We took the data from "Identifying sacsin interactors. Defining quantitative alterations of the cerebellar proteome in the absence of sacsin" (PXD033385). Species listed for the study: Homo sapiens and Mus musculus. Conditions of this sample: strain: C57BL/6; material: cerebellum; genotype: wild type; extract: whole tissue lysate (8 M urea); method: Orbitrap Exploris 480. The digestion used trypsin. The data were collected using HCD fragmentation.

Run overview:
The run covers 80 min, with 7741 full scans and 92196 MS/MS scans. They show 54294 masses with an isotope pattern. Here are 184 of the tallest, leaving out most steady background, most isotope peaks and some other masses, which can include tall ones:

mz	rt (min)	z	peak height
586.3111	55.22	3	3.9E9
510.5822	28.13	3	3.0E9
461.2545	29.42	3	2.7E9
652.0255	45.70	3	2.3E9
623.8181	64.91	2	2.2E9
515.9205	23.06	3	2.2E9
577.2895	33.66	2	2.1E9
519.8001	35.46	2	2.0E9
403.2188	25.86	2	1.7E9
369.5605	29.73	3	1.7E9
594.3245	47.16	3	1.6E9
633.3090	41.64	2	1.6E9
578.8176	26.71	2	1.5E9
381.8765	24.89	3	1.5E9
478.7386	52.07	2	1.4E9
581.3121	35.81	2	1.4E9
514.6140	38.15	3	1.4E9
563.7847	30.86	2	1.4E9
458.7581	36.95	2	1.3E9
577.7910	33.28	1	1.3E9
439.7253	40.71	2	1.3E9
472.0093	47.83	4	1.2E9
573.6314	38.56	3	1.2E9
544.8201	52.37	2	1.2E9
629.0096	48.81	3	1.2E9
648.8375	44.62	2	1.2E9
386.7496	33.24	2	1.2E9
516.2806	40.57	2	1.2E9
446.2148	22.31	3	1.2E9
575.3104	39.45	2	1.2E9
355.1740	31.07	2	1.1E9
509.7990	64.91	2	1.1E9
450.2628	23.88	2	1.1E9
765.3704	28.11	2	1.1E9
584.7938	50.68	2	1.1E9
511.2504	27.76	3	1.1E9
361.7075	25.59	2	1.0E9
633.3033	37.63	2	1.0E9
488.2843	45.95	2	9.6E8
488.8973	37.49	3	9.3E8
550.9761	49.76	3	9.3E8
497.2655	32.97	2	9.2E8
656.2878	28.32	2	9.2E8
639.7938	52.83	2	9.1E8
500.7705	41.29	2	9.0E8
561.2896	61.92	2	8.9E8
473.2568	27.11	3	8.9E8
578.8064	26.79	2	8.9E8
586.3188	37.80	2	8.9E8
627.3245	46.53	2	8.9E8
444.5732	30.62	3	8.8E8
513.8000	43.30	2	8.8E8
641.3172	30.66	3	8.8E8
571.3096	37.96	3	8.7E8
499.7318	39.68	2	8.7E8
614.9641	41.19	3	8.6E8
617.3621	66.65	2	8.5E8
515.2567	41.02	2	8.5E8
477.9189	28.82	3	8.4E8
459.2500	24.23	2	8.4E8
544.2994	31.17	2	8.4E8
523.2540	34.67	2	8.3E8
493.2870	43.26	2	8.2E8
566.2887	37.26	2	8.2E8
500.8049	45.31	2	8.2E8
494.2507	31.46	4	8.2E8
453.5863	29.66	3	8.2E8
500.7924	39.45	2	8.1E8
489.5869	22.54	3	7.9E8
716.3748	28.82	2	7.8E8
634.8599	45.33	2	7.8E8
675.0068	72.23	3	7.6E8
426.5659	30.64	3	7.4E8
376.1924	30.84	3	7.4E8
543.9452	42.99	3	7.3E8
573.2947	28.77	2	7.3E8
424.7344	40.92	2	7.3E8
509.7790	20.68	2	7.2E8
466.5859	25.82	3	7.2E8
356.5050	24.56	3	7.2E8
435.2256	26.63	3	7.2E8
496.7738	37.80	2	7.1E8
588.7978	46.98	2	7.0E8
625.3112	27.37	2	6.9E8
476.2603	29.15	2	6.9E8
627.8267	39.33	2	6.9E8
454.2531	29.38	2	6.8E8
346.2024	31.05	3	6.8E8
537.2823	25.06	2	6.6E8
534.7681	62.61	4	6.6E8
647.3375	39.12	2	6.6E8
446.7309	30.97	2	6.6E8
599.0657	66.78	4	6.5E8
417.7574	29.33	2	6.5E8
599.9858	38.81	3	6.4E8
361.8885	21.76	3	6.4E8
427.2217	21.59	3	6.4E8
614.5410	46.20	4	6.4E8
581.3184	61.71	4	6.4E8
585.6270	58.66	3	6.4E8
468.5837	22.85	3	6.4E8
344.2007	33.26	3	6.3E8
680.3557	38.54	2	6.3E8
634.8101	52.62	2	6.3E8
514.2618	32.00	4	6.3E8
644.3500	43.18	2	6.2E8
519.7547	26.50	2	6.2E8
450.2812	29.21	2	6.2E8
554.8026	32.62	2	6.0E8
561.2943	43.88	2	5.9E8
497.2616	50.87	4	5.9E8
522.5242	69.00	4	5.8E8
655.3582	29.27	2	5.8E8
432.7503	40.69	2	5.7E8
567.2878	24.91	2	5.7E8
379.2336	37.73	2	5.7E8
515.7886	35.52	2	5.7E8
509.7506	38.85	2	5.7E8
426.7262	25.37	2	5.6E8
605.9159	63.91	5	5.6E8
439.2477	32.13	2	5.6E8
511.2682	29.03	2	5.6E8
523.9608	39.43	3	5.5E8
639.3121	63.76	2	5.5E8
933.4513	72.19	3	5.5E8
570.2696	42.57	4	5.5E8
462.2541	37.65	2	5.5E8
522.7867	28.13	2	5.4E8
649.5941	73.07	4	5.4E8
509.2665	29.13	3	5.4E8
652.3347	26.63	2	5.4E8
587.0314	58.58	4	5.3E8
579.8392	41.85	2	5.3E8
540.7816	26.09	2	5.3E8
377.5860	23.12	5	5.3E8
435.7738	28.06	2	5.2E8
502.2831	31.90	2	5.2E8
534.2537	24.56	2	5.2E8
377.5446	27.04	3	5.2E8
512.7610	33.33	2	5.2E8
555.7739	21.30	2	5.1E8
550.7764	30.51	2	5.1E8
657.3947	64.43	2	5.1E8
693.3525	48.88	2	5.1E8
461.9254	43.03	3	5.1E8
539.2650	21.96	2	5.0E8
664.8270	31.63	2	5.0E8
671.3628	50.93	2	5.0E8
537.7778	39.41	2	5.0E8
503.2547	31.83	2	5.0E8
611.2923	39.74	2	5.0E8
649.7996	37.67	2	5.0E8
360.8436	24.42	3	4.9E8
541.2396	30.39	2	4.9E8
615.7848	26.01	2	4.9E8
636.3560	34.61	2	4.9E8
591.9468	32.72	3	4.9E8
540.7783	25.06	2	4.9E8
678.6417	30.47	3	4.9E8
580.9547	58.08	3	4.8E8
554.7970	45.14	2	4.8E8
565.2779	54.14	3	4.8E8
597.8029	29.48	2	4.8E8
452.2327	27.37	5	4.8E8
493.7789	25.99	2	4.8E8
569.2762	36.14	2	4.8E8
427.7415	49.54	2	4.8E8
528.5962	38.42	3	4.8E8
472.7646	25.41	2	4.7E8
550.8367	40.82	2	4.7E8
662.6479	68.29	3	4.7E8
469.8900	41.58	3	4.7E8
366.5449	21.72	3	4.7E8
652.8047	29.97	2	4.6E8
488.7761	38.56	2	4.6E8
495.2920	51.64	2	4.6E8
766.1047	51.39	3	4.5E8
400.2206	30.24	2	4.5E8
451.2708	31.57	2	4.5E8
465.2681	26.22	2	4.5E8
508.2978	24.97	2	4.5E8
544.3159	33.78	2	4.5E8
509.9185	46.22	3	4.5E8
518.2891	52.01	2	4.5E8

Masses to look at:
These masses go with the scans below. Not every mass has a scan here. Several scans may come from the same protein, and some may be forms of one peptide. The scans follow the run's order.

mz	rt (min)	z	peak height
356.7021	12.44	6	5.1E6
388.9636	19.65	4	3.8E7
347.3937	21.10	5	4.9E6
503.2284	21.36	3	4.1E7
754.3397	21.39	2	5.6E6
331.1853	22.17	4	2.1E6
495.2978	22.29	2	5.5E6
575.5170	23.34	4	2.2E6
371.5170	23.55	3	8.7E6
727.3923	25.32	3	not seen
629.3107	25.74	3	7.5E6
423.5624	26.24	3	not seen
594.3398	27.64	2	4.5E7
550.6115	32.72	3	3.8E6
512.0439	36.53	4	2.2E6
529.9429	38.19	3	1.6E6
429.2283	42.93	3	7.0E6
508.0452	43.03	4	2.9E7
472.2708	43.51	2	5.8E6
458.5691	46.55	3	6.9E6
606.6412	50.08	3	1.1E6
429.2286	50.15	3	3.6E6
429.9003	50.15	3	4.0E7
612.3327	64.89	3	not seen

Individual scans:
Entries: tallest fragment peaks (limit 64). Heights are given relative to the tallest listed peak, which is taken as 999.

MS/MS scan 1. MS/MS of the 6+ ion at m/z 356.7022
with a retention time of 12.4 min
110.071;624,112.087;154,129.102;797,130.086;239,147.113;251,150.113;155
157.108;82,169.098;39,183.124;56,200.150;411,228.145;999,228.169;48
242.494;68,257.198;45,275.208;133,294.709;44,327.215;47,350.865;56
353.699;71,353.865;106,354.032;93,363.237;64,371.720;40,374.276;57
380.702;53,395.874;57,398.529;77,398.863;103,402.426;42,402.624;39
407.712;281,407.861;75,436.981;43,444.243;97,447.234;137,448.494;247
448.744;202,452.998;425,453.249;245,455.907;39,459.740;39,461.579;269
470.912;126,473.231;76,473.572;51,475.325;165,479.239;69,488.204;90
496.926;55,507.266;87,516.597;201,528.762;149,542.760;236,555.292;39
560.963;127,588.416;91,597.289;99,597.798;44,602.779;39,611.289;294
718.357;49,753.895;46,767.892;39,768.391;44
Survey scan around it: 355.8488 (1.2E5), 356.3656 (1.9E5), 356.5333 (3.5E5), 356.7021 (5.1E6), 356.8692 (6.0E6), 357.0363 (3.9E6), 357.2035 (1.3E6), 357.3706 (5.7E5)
ID: unassigned

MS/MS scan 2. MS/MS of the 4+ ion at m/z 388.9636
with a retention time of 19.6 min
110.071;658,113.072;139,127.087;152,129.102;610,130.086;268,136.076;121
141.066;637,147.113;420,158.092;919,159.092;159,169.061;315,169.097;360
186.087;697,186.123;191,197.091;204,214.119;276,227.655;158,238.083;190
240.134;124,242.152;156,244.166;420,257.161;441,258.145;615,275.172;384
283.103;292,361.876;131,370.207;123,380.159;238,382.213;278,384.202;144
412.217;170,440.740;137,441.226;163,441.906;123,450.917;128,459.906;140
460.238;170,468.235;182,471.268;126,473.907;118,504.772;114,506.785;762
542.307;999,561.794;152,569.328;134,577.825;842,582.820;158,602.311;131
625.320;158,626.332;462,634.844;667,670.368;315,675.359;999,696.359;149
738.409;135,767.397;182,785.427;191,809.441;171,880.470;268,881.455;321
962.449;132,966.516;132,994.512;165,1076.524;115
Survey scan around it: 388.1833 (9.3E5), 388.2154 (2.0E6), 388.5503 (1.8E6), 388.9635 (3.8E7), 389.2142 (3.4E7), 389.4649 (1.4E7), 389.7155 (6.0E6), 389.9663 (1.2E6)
ID: VNANAAARPYHIQK [high, 99%]
Matched peaks: Imm-H 110.071; y1-H2O 129.102; y1-NH3 130.086; Imm-Y 136.076; y1 147.113; int NA-CO 158.092; int NA 186.087; a2 186.123; b2-NH3 197.091; b2 214.119; int IQ 242.152; a3 257.161; y2-NH3 258.145; y2 275.172; y9+++ 361.876; y7++ 471.268; y8++ 506.785; y9++ 542.307; y10++ 577.825; y11-NH3++ 626.332; y11++ 634.844; y12++ 670.368; y6 785.427

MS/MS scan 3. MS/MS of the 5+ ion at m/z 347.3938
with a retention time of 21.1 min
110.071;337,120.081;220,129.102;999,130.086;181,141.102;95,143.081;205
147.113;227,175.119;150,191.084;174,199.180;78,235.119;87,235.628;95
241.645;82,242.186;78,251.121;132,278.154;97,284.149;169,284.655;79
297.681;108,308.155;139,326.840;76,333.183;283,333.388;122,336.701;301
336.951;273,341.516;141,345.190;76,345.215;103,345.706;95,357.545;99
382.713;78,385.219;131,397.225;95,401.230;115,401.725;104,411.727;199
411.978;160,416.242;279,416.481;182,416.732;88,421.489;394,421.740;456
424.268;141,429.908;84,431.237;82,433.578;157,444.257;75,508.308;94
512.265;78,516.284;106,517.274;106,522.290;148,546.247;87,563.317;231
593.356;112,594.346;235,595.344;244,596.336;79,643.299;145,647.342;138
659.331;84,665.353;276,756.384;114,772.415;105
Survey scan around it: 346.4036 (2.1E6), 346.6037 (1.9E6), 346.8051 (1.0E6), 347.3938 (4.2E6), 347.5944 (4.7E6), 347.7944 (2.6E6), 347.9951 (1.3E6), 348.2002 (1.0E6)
ID: APSRNGMILKPHFHK [fairly high, 90%]
Matched peaks: Imm-H 110.071; Imm-F 120.081; y1-H2O 129.102; y1-NH3 130.086; a2 141.102; y1 147.113; y4++ 284.655; y5++ 333.183; y6++ 397.225; y3 431.237; y13+++ 522.290; y5 665.353

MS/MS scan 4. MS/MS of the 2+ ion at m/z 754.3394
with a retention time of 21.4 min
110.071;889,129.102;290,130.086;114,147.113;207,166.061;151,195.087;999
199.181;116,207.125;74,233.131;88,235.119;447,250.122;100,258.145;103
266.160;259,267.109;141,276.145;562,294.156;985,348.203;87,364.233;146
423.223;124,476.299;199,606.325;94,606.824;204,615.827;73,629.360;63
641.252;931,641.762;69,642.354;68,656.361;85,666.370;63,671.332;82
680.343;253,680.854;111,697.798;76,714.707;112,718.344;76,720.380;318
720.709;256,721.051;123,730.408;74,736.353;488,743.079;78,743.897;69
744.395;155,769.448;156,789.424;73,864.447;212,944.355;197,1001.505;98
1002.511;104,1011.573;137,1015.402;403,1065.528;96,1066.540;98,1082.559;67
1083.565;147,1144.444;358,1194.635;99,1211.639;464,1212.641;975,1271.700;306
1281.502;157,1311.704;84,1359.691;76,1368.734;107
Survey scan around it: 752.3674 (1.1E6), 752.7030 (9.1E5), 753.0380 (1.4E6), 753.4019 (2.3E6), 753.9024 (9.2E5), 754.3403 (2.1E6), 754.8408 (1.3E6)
ID: IIHEAGYSEEECK [high, 99%]
Matched peaks: Imm-H 110.071; y1-H2O 129.102; y1-NH3 130.086; y1 147.113; a2 199.181; y2 250.122; b3 364.233; y11++ 641.252; y12++ 697.798; y9 1015.402; y10 1144.444; y11 1281.502

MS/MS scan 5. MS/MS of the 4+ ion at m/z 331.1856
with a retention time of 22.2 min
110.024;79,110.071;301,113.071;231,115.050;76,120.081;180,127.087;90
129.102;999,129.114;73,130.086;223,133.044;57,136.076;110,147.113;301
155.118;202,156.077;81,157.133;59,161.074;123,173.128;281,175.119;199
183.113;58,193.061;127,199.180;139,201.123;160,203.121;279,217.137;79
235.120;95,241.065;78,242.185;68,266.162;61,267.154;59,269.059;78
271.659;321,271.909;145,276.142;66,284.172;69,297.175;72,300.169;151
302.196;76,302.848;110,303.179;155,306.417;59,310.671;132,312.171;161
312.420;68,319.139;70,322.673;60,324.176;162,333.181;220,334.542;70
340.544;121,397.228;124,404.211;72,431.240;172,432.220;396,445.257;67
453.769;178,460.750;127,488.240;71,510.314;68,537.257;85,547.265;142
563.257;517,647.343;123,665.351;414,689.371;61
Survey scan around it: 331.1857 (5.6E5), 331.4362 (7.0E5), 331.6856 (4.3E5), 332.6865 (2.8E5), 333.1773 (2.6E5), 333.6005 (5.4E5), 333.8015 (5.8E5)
Against scan 3, the neutral mass is about 411.22 Da lighter. Shared peaks include scan 3's y1, y3, y5, y5++ and y6++.
ID: NGMILKPHFHK [high, 99%]
Matched peaks: Imm-H 110.071; Imm-F 120.081; y1-H2O 129.102; y1-NH3 130.086; y1 147.113; y2-H2O 266.162; y4-NH3++ 276.142; y2 284.172; y7+++ 302.848; y5++ 333.181; y8+++ 340.544; y6++ 397.228; y3 431.240; y7-NH3++ 445.257; y7++ 453.769; y8++ 510.314; y5 665.351

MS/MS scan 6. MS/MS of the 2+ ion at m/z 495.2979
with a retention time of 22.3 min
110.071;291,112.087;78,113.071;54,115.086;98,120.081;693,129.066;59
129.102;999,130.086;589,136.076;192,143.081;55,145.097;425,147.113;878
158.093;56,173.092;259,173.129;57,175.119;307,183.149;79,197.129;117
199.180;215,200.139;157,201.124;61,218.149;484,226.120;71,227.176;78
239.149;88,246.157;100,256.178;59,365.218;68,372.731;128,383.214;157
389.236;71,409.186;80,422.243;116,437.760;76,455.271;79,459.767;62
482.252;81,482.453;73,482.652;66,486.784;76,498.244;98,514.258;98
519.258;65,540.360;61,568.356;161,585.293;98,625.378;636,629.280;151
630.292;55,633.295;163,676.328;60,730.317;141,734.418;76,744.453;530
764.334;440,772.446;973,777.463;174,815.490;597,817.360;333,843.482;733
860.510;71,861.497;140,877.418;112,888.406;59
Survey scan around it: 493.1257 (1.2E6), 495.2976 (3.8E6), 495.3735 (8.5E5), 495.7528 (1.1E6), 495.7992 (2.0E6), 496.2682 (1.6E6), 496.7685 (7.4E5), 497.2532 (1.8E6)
ID: VRQALGFAK [high, 99%]
Matched peaks: Imm-R-NH3 112.087; Imm-F 120.081; y1-H2O 129.102; y1-NH3 130.086; y1 147.113; y2-H2O 200.139; y2-NH3 201.124; y2 218.149; b2-NH3 239.149; b2 256.178; y3 365.218; y4 422.243; b4 455.271; prec-NH3++ 486.784; a5 540.360; b5 568.356; b6 625.378; y7 734.418; a7 744.453; b7 772.446; a8 815.490; b8 843.482

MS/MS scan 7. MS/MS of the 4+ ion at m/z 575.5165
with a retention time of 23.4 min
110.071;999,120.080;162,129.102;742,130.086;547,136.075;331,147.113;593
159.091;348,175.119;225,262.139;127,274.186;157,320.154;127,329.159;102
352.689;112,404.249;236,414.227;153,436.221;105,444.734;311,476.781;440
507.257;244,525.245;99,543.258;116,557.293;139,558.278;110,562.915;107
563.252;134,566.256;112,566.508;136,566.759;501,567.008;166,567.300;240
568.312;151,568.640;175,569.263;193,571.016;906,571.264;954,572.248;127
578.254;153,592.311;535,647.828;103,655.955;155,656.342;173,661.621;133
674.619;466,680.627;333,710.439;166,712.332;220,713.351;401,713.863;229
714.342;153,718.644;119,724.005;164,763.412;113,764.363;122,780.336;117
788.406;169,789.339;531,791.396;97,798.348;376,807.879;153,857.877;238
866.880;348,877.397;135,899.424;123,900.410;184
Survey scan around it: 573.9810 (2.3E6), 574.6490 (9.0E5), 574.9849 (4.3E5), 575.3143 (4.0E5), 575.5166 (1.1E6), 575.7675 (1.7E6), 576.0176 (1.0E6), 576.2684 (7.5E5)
ID: EFDRHSGSDRSSFSHYSGLK [high, 99%]
Matched peaks: Imm-H 110.071; Imm-F 120.080; y1-H2O 129.102; y1-NH3 130.086; Imm-Y 136.075; y1 147.113; y6++ 352.689; y4 404.249; y19++++ 543.258; prec-H2O++++ 571.016; prec-NH3++++ 571.264; b15+++ 578.254; b17+++ 661.621; b18+++ 680.627; y19+++ 724.005; y14++ 764.363; b14-H2O++ 789.339; y7 791.396; b14++ 798.348; y15++ 807.879; b15-H2O++ 857.877; b15++ 866.880

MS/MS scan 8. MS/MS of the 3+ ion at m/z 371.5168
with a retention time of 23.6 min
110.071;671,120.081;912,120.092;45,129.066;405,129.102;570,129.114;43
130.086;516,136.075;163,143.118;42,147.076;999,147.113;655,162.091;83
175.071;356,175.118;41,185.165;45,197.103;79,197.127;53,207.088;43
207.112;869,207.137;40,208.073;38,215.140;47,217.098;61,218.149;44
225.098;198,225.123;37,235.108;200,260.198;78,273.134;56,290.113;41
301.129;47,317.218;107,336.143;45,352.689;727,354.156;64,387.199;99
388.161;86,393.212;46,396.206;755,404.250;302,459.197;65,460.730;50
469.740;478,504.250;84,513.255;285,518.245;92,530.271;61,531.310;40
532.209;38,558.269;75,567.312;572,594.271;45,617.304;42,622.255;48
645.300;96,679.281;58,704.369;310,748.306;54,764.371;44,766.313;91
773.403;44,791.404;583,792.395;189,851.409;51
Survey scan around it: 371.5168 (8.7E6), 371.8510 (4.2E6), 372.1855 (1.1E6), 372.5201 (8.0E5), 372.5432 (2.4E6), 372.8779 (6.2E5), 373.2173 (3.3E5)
Relative to scan 7, the neutral mass is about 1186.51 Da lighter. Recurring here: scan 7's y1, y4, y6++ and y7.
ID: SSFSHYSGLK [high, 99%]
Matched peaks: Imm-H 110.071; Imm-F 120.081; y1-H2O 129.102; y1-NH3 130.086; Imm-Y 136.075; a2 147.076; y1 147.113; b2 175.071; int SH-CO 197.103; int SH-H2O 207.088; int SF-CO 207.112; int SF-H2O 217.098; int SH 225.098; int SF 235.108; y2 260.198; int HY-CO 273.134; int HY 301.129; y3 317.218; y6++ 352.689; y7-H2O++ 387.199; int SHY 388.161; y7++ 396.206; y4 404.250; int SFSH 459.197; y8-H2O++ 460.730; y8++ 469.740; y9-H2O++ 504.250; y9++ 513.255; y5 567.312; y6 704.369; y7 791.404

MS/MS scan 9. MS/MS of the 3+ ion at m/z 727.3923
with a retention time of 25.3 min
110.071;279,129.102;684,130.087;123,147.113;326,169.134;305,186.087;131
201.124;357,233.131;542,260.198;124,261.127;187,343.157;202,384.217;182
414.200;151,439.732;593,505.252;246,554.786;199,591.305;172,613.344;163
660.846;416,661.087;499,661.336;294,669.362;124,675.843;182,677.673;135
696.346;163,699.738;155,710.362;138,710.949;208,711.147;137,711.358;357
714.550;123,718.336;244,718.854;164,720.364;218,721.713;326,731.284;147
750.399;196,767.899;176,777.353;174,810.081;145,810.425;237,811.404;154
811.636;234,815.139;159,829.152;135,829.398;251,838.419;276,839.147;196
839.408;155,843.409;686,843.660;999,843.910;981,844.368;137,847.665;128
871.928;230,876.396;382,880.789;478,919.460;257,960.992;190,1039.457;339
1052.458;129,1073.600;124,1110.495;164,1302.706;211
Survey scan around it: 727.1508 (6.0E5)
ID: RTVQQHQMVNQALKEEIK [high, 99%]
Matched peaks: Imm-H 110.071; y1-H2O 129.102; y1-NH3 130.087; y1 147.113; y2 260.198; b7++ 439.732; b8++ 505.252; b9++ 554.786; b5 613.344; b11++ 675.843; b12++ 711.358; prec-NH3+++ 721.713; b6 750.399; b13++ 767.899; b16++ 960.992; y11 1302.706

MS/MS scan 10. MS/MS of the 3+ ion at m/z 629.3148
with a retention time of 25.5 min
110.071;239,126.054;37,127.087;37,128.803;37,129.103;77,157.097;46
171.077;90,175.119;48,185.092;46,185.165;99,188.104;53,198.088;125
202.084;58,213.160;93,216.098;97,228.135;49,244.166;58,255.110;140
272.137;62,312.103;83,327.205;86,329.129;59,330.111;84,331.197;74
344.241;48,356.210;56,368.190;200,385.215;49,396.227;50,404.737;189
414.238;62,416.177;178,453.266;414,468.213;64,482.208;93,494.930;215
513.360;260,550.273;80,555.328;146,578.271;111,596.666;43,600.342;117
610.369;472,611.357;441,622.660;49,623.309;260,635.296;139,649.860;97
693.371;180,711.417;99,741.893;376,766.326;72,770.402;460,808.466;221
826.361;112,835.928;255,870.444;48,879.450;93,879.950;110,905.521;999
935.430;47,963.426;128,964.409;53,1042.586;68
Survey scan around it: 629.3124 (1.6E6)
ID: QSMGPSGQAHPPPQTLPR [high, 99%]
Matched peaks: Imm-H 110.071; int PS-CO 157.097; y1 175.119; int PS 185.092; a2 188.104; b2-H2O 198.088; b2 216.098; b3-H2O 329.129; b3-NH3 330.111; y6++ 356.210; y7-NH3++ 396.227; y7++ 404.737; y8++ 453.266; b10-H2O++ 482.208; int PSGQAH 578.271; prec-H2O+++ 623.309; y12++ 649.860; y13++ 693.371; y6 711.417; y14++ 741.893; y15++ 770.402; y7 808.466; b9-H2O 826.361; y16++ 835.928; y17-H2O++ 870.444; y17++ 879.450; y17++ isotope 879.950; y8 905.521; b10-H2O 963.426; b10-NH3 964.409; y9 1042.586

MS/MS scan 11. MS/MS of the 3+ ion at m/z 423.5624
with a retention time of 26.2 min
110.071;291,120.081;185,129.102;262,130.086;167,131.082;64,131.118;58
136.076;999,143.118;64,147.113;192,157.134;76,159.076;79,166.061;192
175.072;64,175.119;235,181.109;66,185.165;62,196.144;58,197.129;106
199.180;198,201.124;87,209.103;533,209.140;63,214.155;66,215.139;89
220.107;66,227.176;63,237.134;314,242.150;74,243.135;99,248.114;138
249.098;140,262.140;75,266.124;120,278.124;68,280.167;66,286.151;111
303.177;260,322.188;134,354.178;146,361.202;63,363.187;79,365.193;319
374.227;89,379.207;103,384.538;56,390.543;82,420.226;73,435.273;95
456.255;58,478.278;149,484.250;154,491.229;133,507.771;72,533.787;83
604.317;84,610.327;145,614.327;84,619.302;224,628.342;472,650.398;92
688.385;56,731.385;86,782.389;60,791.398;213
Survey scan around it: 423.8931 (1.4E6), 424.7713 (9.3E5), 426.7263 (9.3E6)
ID: VHQLYET(-h2o)IQR [medium, 65%]; or VHQLYE(-h2o)TIQR [very low, 25%]
The site of the modification is ambiguous.
Matched peaks (top candidate): Imm-H 110.071; Imm-Y 136.076; y1 175.119; a2 209.140; b2 237.134; y2-NH3 286.151; y2 303.177; b3 365.193; int HQL 379.207; y9+++ 390.543; b4 478.278; y8-H2O++ 507.771; y5-H2O 610.327; y5 628.342; y6 791.398

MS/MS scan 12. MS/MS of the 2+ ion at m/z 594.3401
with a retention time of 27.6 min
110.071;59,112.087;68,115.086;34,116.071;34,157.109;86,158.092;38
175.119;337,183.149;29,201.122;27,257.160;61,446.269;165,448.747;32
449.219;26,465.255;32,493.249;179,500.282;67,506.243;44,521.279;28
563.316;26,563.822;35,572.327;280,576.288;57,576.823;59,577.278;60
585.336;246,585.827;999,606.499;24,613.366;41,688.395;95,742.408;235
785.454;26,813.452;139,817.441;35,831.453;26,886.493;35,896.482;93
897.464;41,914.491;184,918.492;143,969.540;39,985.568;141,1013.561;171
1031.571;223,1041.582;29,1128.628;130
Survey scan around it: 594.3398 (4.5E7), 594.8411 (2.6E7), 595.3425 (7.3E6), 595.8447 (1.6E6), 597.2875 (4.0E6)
ID: RLTELEATVR [fairly high, 95%]; or RLTELETAVR [very low, 5%]
Different peptides fit this precursor.
Matched peaks (top candidate): Imm-R-NH3 112.087; y1-H2O 157.109; y1-NH3 158.092; y1 175.119; int TV 201.122; y2-NH3 257.160; y4 446.269; b8-H2O++ 448.747; b4 500.282; prec-H2O++ 585.336; prec-NH3++ 585.827; b5 613.366; y6 688.395; b6 742.408; a7 785.454; b7 813.452; y7 817.441; a8 886.493; b8-H2O 896.482; b8-NH3 897.464; b8 914.491; y8 918.492; a9 985.568; b9 1013.561; y9 1031.571

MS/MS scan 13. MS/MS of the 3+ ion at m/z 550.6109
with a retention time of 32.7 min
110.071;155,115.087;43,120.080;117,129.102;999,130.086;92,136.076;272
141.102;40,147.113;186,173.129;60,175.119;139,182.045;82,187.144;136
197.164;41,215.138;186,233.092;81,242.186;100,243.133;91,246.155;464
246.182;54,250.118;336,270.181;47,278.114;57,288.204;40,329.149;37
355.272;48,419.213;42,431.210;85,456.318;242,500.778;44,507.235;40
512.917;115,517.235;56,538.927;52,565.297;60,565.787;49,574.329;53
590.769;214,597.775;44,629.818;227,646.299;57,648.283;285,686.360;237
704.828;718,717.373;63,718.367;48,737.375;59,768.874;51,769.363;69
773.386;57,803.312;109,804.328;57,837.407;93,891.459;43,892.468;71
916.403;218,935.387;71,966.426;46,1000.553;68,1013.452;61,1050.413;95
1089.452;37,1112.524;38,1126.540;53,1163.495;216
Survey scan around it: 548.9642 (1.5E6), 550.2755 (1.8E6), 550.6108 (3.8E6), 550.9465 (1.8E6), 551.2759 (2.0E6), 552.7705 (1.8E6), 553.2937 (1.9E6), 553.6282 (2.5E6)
ID: LKIDFGDSARADDAR [high, 99%]
Matched peaks: Imm-F 120.080; y1 175.119; b2 242.186; y2 246.155; b3 355.272; y8++ 431.210; y14+++ 512.917; y10++ 517.235; y11++ 590.769; y12++ 648.283; y13++ 704.828; y14++ 768.874; y11-NH3 1163.495

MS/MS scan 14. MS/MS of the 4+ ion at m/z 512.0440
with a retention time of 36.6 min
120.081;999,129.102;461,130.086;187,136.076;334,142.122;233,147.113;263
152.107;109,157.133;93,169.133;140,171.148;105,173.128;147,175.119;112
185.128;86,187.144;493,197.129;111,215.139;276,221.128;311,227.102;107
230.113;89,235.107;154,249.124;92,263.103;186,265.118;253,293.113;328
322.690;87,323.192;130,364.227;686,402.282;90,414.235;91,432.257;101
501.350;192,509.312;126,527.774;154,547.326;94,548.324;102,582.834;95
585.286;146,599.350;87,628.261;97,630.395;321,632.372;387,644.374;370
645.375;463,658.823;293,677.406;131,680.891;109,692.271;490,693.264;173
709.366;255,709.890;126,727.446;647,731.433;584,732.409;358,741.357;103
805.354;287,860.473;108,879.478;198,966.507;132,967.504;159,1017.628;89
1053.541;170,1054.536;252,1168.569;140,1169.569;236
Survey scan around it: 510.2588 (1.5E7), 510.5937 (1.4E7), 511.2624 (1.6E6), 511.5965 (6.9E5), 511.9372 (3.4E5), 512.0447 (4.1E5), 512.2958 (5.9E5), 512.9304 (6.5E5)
ID: LATQLTGPVM(ox)PIRNVYKK [fairly high, 90%]
Matched peaks: y1-H2O 129.102; y1-NH3 130.086; Imm-Y 136.076; y1 147.113; a2 157.133; b2 185.128; b4 414.235; y8++ 509.312; y9++ 582.834; y10++ 632.372; y11++ 680.891; y8 1017.628

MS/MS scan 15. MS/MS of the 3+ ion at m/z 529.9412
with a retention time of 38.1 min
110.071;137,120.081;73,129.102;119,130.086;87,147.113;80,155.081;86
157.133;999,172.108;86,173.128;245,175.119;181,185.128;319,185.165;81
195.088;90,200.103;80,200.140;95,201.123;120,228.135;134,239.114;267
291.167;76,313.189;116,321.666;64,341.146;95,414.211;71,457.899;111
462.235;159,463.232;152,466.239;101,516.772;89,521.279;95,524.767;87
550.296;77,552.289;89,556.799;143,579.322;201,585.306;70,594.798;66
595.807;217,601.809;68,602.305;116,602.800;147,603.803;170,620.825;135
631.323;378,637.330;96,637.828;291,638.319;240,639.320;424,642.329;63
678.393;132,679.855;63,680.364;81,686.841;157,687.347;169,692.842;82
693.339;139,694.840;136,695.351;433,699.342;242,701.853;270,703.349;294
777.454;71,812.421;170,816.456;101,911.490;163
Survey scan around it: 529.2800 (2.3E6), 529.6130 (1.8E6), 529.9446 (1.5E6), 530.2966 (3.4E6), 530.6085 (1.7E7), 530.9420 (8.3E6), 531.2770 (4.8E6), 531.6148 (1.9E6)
ID: no peptide assigned

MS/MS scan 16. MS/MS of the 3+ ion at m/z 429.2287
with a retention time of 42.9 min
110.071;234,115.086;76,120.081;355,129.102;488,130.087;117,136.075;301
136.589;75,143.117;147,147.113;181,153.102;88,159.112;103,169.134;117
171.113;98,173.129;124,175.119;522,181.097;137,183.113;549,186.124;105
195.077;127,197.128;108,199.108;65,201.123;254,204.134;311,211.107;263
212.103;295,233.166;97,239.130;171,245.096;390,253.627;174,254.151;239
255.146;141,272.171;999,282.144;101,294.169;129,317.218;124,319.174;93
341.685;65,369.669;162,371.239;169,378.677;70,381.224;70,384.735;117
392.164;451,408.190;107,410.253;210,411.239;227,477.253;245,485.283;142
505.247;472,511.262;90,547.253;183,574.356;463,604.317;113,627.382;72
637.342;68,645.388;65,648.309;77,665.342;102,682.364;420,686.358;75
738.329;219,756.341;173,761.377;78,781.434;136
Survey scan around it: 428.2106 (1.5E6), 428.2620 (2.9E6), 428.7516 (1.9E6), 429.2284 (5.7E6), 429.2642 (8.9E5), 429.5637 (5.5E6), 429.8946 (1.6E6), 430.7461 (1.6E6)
ID: PM(ox)FIVNT(-h2o)NVPR [medium, 65%]; or P(ox)MFIVNT(-h2o)NVPR [very low, 20%]
The site of the modification is ambiguous.
Matched peaks (top candidate): Imm-F 120.081; y2++ 136.589; y1 175.119; b2-CH4SO 181.097; y3++ 186.124; b2 245.096; y2-NH3 255.146; y2 272.171; y6++ 341.685; y3 371.239; b3 392.164; a4 477.253; y4 485.283; b4 505.247; b5 604.317; y6-NH3 665.342; y6 682.364; y7 781.434

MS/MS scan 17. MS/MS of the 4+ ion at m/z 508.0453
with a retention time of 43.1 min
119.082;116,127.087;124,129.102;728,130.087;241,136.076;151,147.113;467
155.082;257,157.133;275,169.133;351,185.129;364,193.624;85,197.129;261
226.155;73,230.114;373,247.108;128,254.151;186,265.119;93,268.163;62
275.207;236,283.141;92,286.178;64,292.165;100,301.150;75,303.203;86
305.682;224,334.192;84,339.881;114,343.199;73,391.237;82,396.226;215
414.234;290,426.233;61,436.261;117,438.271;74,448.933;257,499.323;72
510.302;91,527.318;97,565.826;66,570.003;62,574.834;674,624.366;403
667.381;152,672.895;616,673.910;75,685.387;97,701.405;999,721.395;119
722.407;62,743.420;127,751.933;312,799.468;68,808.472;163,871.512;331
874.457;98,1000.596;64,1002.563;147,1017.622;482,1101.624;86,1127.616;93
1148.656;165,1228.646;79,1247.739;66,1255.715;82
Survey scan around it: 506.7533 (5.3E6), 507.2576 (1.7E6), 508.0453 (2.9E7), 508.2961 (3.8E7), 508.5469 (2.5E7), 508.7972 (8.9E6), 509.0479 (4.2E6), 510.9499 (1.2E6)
Against scan 14, the neutral mass is about 15.99 Da lighter. The peaks in common include that scan's b2, b4, y1 and y8. Moved by the same mass, divided by the ion's charge: scan 14's y9++ to 574.834, y10++ to 624.366, y11++ to 672.895.
ID: LATQLTGPVMPIRNVYKK [high, 99%]
Matched peaks: int GP-CO 127.087; y1-H2O 129.102; y1-NH3 130.087; Imm-Y 136.076; y1 147.113; int GP 155.082; a2 157.133; int PV-CO 169.133; b2 185.129; int PV 197.129; int TQ 230.114; int GPV 254.151; b3-H2O 268.163; y2 275.207; int ATQ-H2O 283.141; b3 286.178; int YK 292.165; int ATQ 301.150; y8+++ 339.881; int TQL 343.199; int VYK 391.237; b4-H2O 396.226; b4 414.234; y3 438.271; y11+++ 448.933; a5 499.323; b5 527.318; y9++ 574.834; y10++ 624.366; b7-H2O 667.381; y11++ 672.895; b7 685.387; y12++ 701.405; y13-NH3++ 743.420; y13++ 751.933; y14-H2O++ 799.468; y14++ 808.472; y8-NH3 1000.596; y8 1017.622; y9 1148.656; y10 1247.739

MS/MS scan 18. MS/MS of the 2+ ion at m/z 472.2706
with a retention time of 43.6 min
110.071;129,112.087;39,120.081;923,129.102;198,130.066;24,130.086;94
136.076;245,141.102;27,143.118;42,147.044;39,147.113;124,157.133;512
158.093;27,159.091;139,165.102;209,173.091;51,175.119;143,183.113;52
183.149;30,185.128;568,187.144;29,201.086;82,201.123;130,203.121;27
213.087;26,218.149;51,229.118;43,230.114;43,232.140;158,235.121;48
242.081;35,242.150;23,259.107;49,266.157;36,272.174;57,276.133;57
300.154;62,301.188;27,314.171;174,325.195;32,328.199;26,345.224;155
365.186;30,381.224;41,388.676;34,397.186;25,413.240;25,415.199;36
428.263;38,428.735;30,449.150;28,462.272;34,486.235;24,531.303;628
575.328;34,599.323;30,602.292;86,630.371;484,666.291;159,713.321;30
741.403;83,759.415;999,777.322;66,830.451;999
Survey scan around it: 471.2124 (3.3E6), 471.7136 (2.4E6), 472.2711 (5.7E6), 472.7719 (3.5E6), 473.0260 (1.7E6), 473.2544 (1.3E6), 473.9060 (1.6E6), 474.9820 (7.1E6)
ID: IAEVWIGR [high, 99%]
Matched peaks: Imm-R-NH3 112.087; a2 157.133; y1-NH3 158.093; Imm-W 159.091; int AE-CO 173.091; y1 175.119; b2 185.128; int AE 201.086; int EV-CO 201.123; int EV 229.118; y2 232.140; y4++ 266.157; int AEV 300.154; b3 314.171; y3-NH3 328.199; y3 345.224; int EVW-H2O 397.186; b4 413.240; int EVW 415.199; int AEVW 486.235; y4 531.303; b5 599.323; y5 630.371; y6-H2O 741.403; y6 759.415; y7 830.451

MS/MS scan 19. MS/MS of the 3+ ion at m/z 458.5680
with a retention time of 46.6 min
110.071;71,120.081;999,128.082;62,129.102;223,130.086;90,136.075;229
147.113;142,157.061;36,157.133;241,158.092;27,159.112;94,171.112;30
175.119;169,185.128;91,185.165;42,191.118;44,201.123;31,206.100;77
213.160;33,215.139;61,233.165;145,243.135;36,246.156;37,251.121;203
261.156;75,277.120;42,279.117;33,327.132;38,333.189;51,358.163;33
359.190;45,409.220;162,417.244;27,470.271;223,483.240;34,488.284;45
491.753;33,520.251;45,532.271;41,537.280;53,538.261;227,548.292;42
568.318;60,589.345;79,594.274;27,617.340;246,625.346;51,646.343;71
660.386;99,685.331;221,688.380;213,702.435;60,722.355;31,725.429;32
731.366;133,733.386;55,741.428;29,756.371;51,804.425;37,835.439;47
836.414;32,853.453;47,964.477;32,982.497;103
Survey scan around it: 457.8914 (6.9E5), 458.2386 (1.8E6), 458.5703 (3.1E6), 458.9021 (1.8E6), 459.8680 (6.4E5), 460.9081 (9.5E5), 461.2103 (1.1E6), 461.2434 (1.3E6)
ID: MFIEDLHNLNK [high, 99%]
Matched peaks: Imm-H 110.071; Imm-F 120.081; y1-H2O 129.102; y1-NH3 130.086; y1 147.113; a2 251.121; y2 261.156; b2 279.117; int IED 358.163; y8-NH3++ 483.240; y4 488.284; y8++ 491.753; y9++ 548.292; y5 625.346; y7-H2O 835.439; y7 853.453; y8 982.497
Probably co-isolated: RIAEFAFEYAR, charge 3, m/z 458.24; its peaks: y1 175.119; y2 246.156; y3 409.220; b4 470.271; y4 538.261; b5 617.340; y5 685.331; b6 688.380; y6 756.371

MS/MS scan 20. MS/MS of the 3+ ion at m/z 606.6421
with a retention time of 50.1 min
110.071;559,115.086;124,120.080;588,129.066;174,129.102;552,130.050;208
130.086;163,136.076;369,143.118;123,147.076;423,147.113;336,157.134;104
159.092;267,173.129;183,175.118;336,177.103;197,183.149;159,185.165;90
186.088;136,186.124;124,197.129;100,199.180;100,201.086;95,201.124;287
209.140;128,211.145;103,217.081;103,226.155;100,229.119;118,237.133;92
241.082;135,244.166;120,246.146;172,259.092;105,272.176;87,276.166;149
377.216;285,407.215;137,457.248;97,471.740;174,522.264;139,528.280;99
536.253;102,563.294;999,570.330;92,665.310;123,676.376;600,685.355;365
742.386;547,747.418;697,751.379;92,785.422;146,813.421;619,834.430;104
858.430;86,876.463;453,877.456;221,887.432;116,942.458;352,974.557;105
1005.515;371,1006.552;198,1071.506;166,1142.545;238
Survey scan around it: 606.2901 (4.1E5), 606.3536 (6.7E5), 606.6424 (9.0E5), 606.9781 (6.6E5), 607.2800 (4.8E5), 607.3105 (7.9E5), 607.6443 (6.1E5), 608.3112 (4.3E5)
ID: ARAASLDGAEEALWTTR [high, 99%]
Matched peaks: int GA 129.066; Imm-W 159.092; int SL-CO 173.129; y1 175.118; b4-NH3++ 177.103; int AE 201.086; int SL 201.124; int LD 229.119; int EE-H2O 241.082; int EE 259.092; y2 276.166; y3 377.216; b9++ 407.215; b5 457.248; b10++ 471.740; b11++ 536.253; y4 563.294; b6 570.330; y5 676.376; b7 685.355; b8 742.386; y6 747.418; y14-H2O++ 751.379; a9 785.422; b9 813.421; y7-H2O 858.430; y7 876.463; b10 942.458; y8 1005.515; b11 1071.506; b12 1142.545

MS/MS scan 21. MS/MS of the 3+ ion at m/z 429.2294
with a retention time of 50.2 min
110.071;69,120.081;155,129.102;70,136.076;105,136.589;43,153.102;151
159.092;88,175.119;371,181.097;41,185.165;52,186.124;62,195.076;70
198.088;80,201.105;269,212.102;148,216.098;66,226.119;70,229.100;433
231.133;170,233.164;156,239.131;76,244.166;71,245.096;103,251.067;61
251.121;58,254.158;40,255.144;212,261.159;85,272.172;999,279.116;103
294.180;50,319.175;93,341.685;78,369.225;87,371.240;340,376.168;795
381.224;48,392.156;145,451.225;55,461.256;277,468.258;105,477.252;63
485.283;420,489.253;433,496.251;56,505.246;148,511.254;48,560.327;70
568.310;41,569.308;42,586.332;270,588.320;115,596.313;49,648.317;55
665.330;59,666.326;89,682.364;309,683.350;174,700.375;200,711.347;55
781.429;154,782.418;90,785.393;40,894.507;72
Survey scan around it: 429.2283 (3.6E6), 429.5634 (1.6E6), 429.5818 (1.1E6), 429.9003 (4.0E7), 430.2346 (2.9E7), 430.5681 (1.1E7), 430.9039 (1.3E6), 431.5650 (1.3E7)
ID: unknown

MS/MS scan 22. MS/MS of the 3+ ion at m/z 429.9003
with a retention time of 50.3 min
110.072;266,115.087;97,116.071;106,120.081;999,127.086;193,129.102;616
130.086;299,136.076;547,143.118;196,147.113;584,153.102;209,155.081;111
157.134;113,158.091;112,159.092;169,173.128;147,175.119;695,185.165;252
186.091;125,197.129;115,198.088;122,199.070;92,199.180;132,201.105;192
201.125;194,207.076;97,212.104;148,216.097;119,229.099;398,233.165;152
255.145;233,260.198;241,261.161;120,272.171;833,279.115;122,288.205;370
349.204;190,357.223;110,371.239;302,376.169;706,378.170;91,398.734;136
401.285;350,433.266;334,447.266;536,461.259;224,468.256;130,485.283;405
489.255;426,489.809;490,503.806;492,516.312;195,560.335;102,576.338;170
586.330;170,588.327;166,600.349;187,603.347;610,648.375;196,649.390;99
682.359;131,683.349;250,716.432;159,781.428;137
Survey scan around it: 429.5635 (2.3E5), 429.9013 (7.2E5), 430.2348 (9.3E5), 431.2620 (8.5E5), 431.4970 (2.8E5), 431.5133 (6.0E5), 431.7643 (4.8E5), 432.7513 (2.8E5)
ID: PMFIVNTNVPR [high, 99%]
Matched peaks: Imm-F 120.081; y1-NH3 158.091; y1 175.119; a2 201.105; b2 229.099; y2-NH3 255.145; y2 272.171; y3 371.239; b3 376.169; a4 461.259; y4-NH3 468.256; y4 485.283; b4 489.255; y5 586.330; b5 588.327; y6-H2O 682.359; y6-NH3 683.349; y7-H2O 781.428

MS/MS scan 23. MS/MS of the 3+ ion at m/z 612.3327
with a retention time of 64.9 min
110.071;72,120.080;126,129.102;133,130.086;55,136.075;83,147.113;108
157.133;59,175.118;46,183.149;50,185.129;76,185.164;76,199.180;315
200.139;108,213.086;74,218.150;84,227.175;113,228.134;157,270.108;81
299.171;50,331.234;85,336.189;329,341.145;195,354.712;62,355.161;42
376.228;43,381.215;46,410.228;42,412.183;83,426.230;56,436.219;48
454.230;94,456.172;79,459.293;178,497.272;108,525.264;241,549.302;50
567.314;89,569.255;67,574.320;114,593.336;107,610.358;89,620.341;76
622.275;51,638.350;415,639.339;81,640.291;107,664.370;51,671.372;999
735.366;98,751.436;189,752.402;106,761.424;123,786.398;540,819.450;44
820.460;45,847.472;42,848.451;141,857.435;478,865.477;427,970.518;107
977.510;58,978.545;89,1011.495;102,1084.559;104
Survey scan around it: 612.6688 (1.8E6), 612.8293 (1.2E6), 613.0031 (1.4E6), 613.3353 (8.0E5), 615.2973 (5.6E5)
ID: LLGPDAAINLADPDGALAK [high, 99%]
Matched peaks: y1-H2O 129.102; y1-NH3 130.086; y1 147.113; int AI-CO 157.133; int AI 185.129; a2 199.180; y2-H2O 200.139; int PD 213.086; y2 218.150; b2 227.175; int IN 228.134; int GPD 270.108; int AIN 299.171; y3 331.234; y7++ 336.189; int GPDA 341.145; int PDAA 355.161; int PDGAL 454.230; y5 459.293; int PDGALA 525.264; b6-H2O 549.302; b6 567.314; y6 574.320; a7 610.358; b7-H2O 620.341; b7 638.350; y7 671.372; b8 751.436; y8 786.398; b9-H2O 847.472; b9-NH3 848.451; y9 857.435; b9 865.477; y10 970.518; y11 1084.559

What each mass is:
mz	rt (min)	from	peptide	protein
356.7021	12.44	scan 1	no label	-
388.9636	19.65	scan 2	VNANAAARPYHIQK	Acsbg1
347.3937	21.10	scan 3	APSRNGMILKPHFHK	Rpl13
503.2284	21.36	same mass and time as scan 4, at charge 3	IIHEAGYSEEECK	Gnai1
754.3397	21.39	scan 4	IIHEAGYSEEECK	Gnai1
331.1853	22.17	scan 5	NGMILKPHFHK	Rpl13
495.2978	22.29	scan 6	VRQALGFAK	Acsbg1
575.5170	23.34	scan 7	EFDRHSGSDRSSFSHYSGLK	Serbp1
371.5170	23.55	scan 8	SSFSHYSGLK	Serbp1
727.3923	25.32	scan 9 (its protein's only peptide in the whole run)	RTVQQHQMVNQALKEEIK	Bola3 (rests on one peptide)
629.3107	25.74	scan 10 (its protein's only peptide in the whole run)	QSMGPSGQAHPPPQTLPR	Rbm12 (rests on one peptide)
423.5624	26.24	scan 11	VHQLYET(-h2o)IQR (site uncertain)	Dctn2
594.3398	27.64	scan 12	RLTELEATVR	Dctn2
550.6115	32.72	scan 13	LKIDFGDSARADDAR	Gnai1
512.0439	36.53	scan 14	LATQLTGPVM(ox)PIRNVYKK	Rpl13
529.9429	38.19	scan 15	no label	-
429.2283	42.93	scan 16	PM(ox)FIVNT(-h2o)NVPR (site uncertain)	Mif
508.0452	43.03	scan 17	LATQLTGPVMPIRNVYKK	Rpl13
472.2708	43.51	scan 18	IAEVWIGR	Purg
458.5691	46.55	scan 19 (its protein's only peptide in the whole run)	MFIEDLHNLNK	Mrpl51 (rests on one peptide)
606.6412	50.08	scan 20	ARAASLDGAEEALWTTR	Acsbg1
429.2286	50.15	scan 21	no label	-
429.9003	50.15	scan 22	PMFIVNTNVPR	Mif
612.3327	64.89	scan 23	LLGPDAAINLADPDGALAK	Dctn2

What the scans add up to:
- Scans 2, 6 and 20: 3 peptides of Long-chain-fatty-acid--CoA ligase ACSBG1 (Acsbg1, Q99PU5). These scans cover residues 66-82, 433-441 and 665-678 of its 721 residues.
- Scans 3, 5, 14 and 17: 3 peptides of Large ribosomal subunit protein eL13 (Rpl13, P47963). These scans cover residues 2-16 and 146-163 of its 211 residues.
- Scans 4 and 13: 2 peptides of Guanine nucleotide-binding protein G(i) subunit alpha-1 (Gnai1, B2RSH2). These scans cover residues 55-67 and 91-105 of its 354 residues.
- Scans 7 and 8: 2 peptides of SERPINE1 mRNA-binding protein 1 (Serbp1, Q9CY58). These scans cover residues 192-211 of its 407 residues.
- Scans 11, 12 and 23: 3 peptides of Dynactin subunit 2 (Dctn2, Q99KJ8). These scans cover residues 157-175, 231-240 and 310-319 of its 402 residues.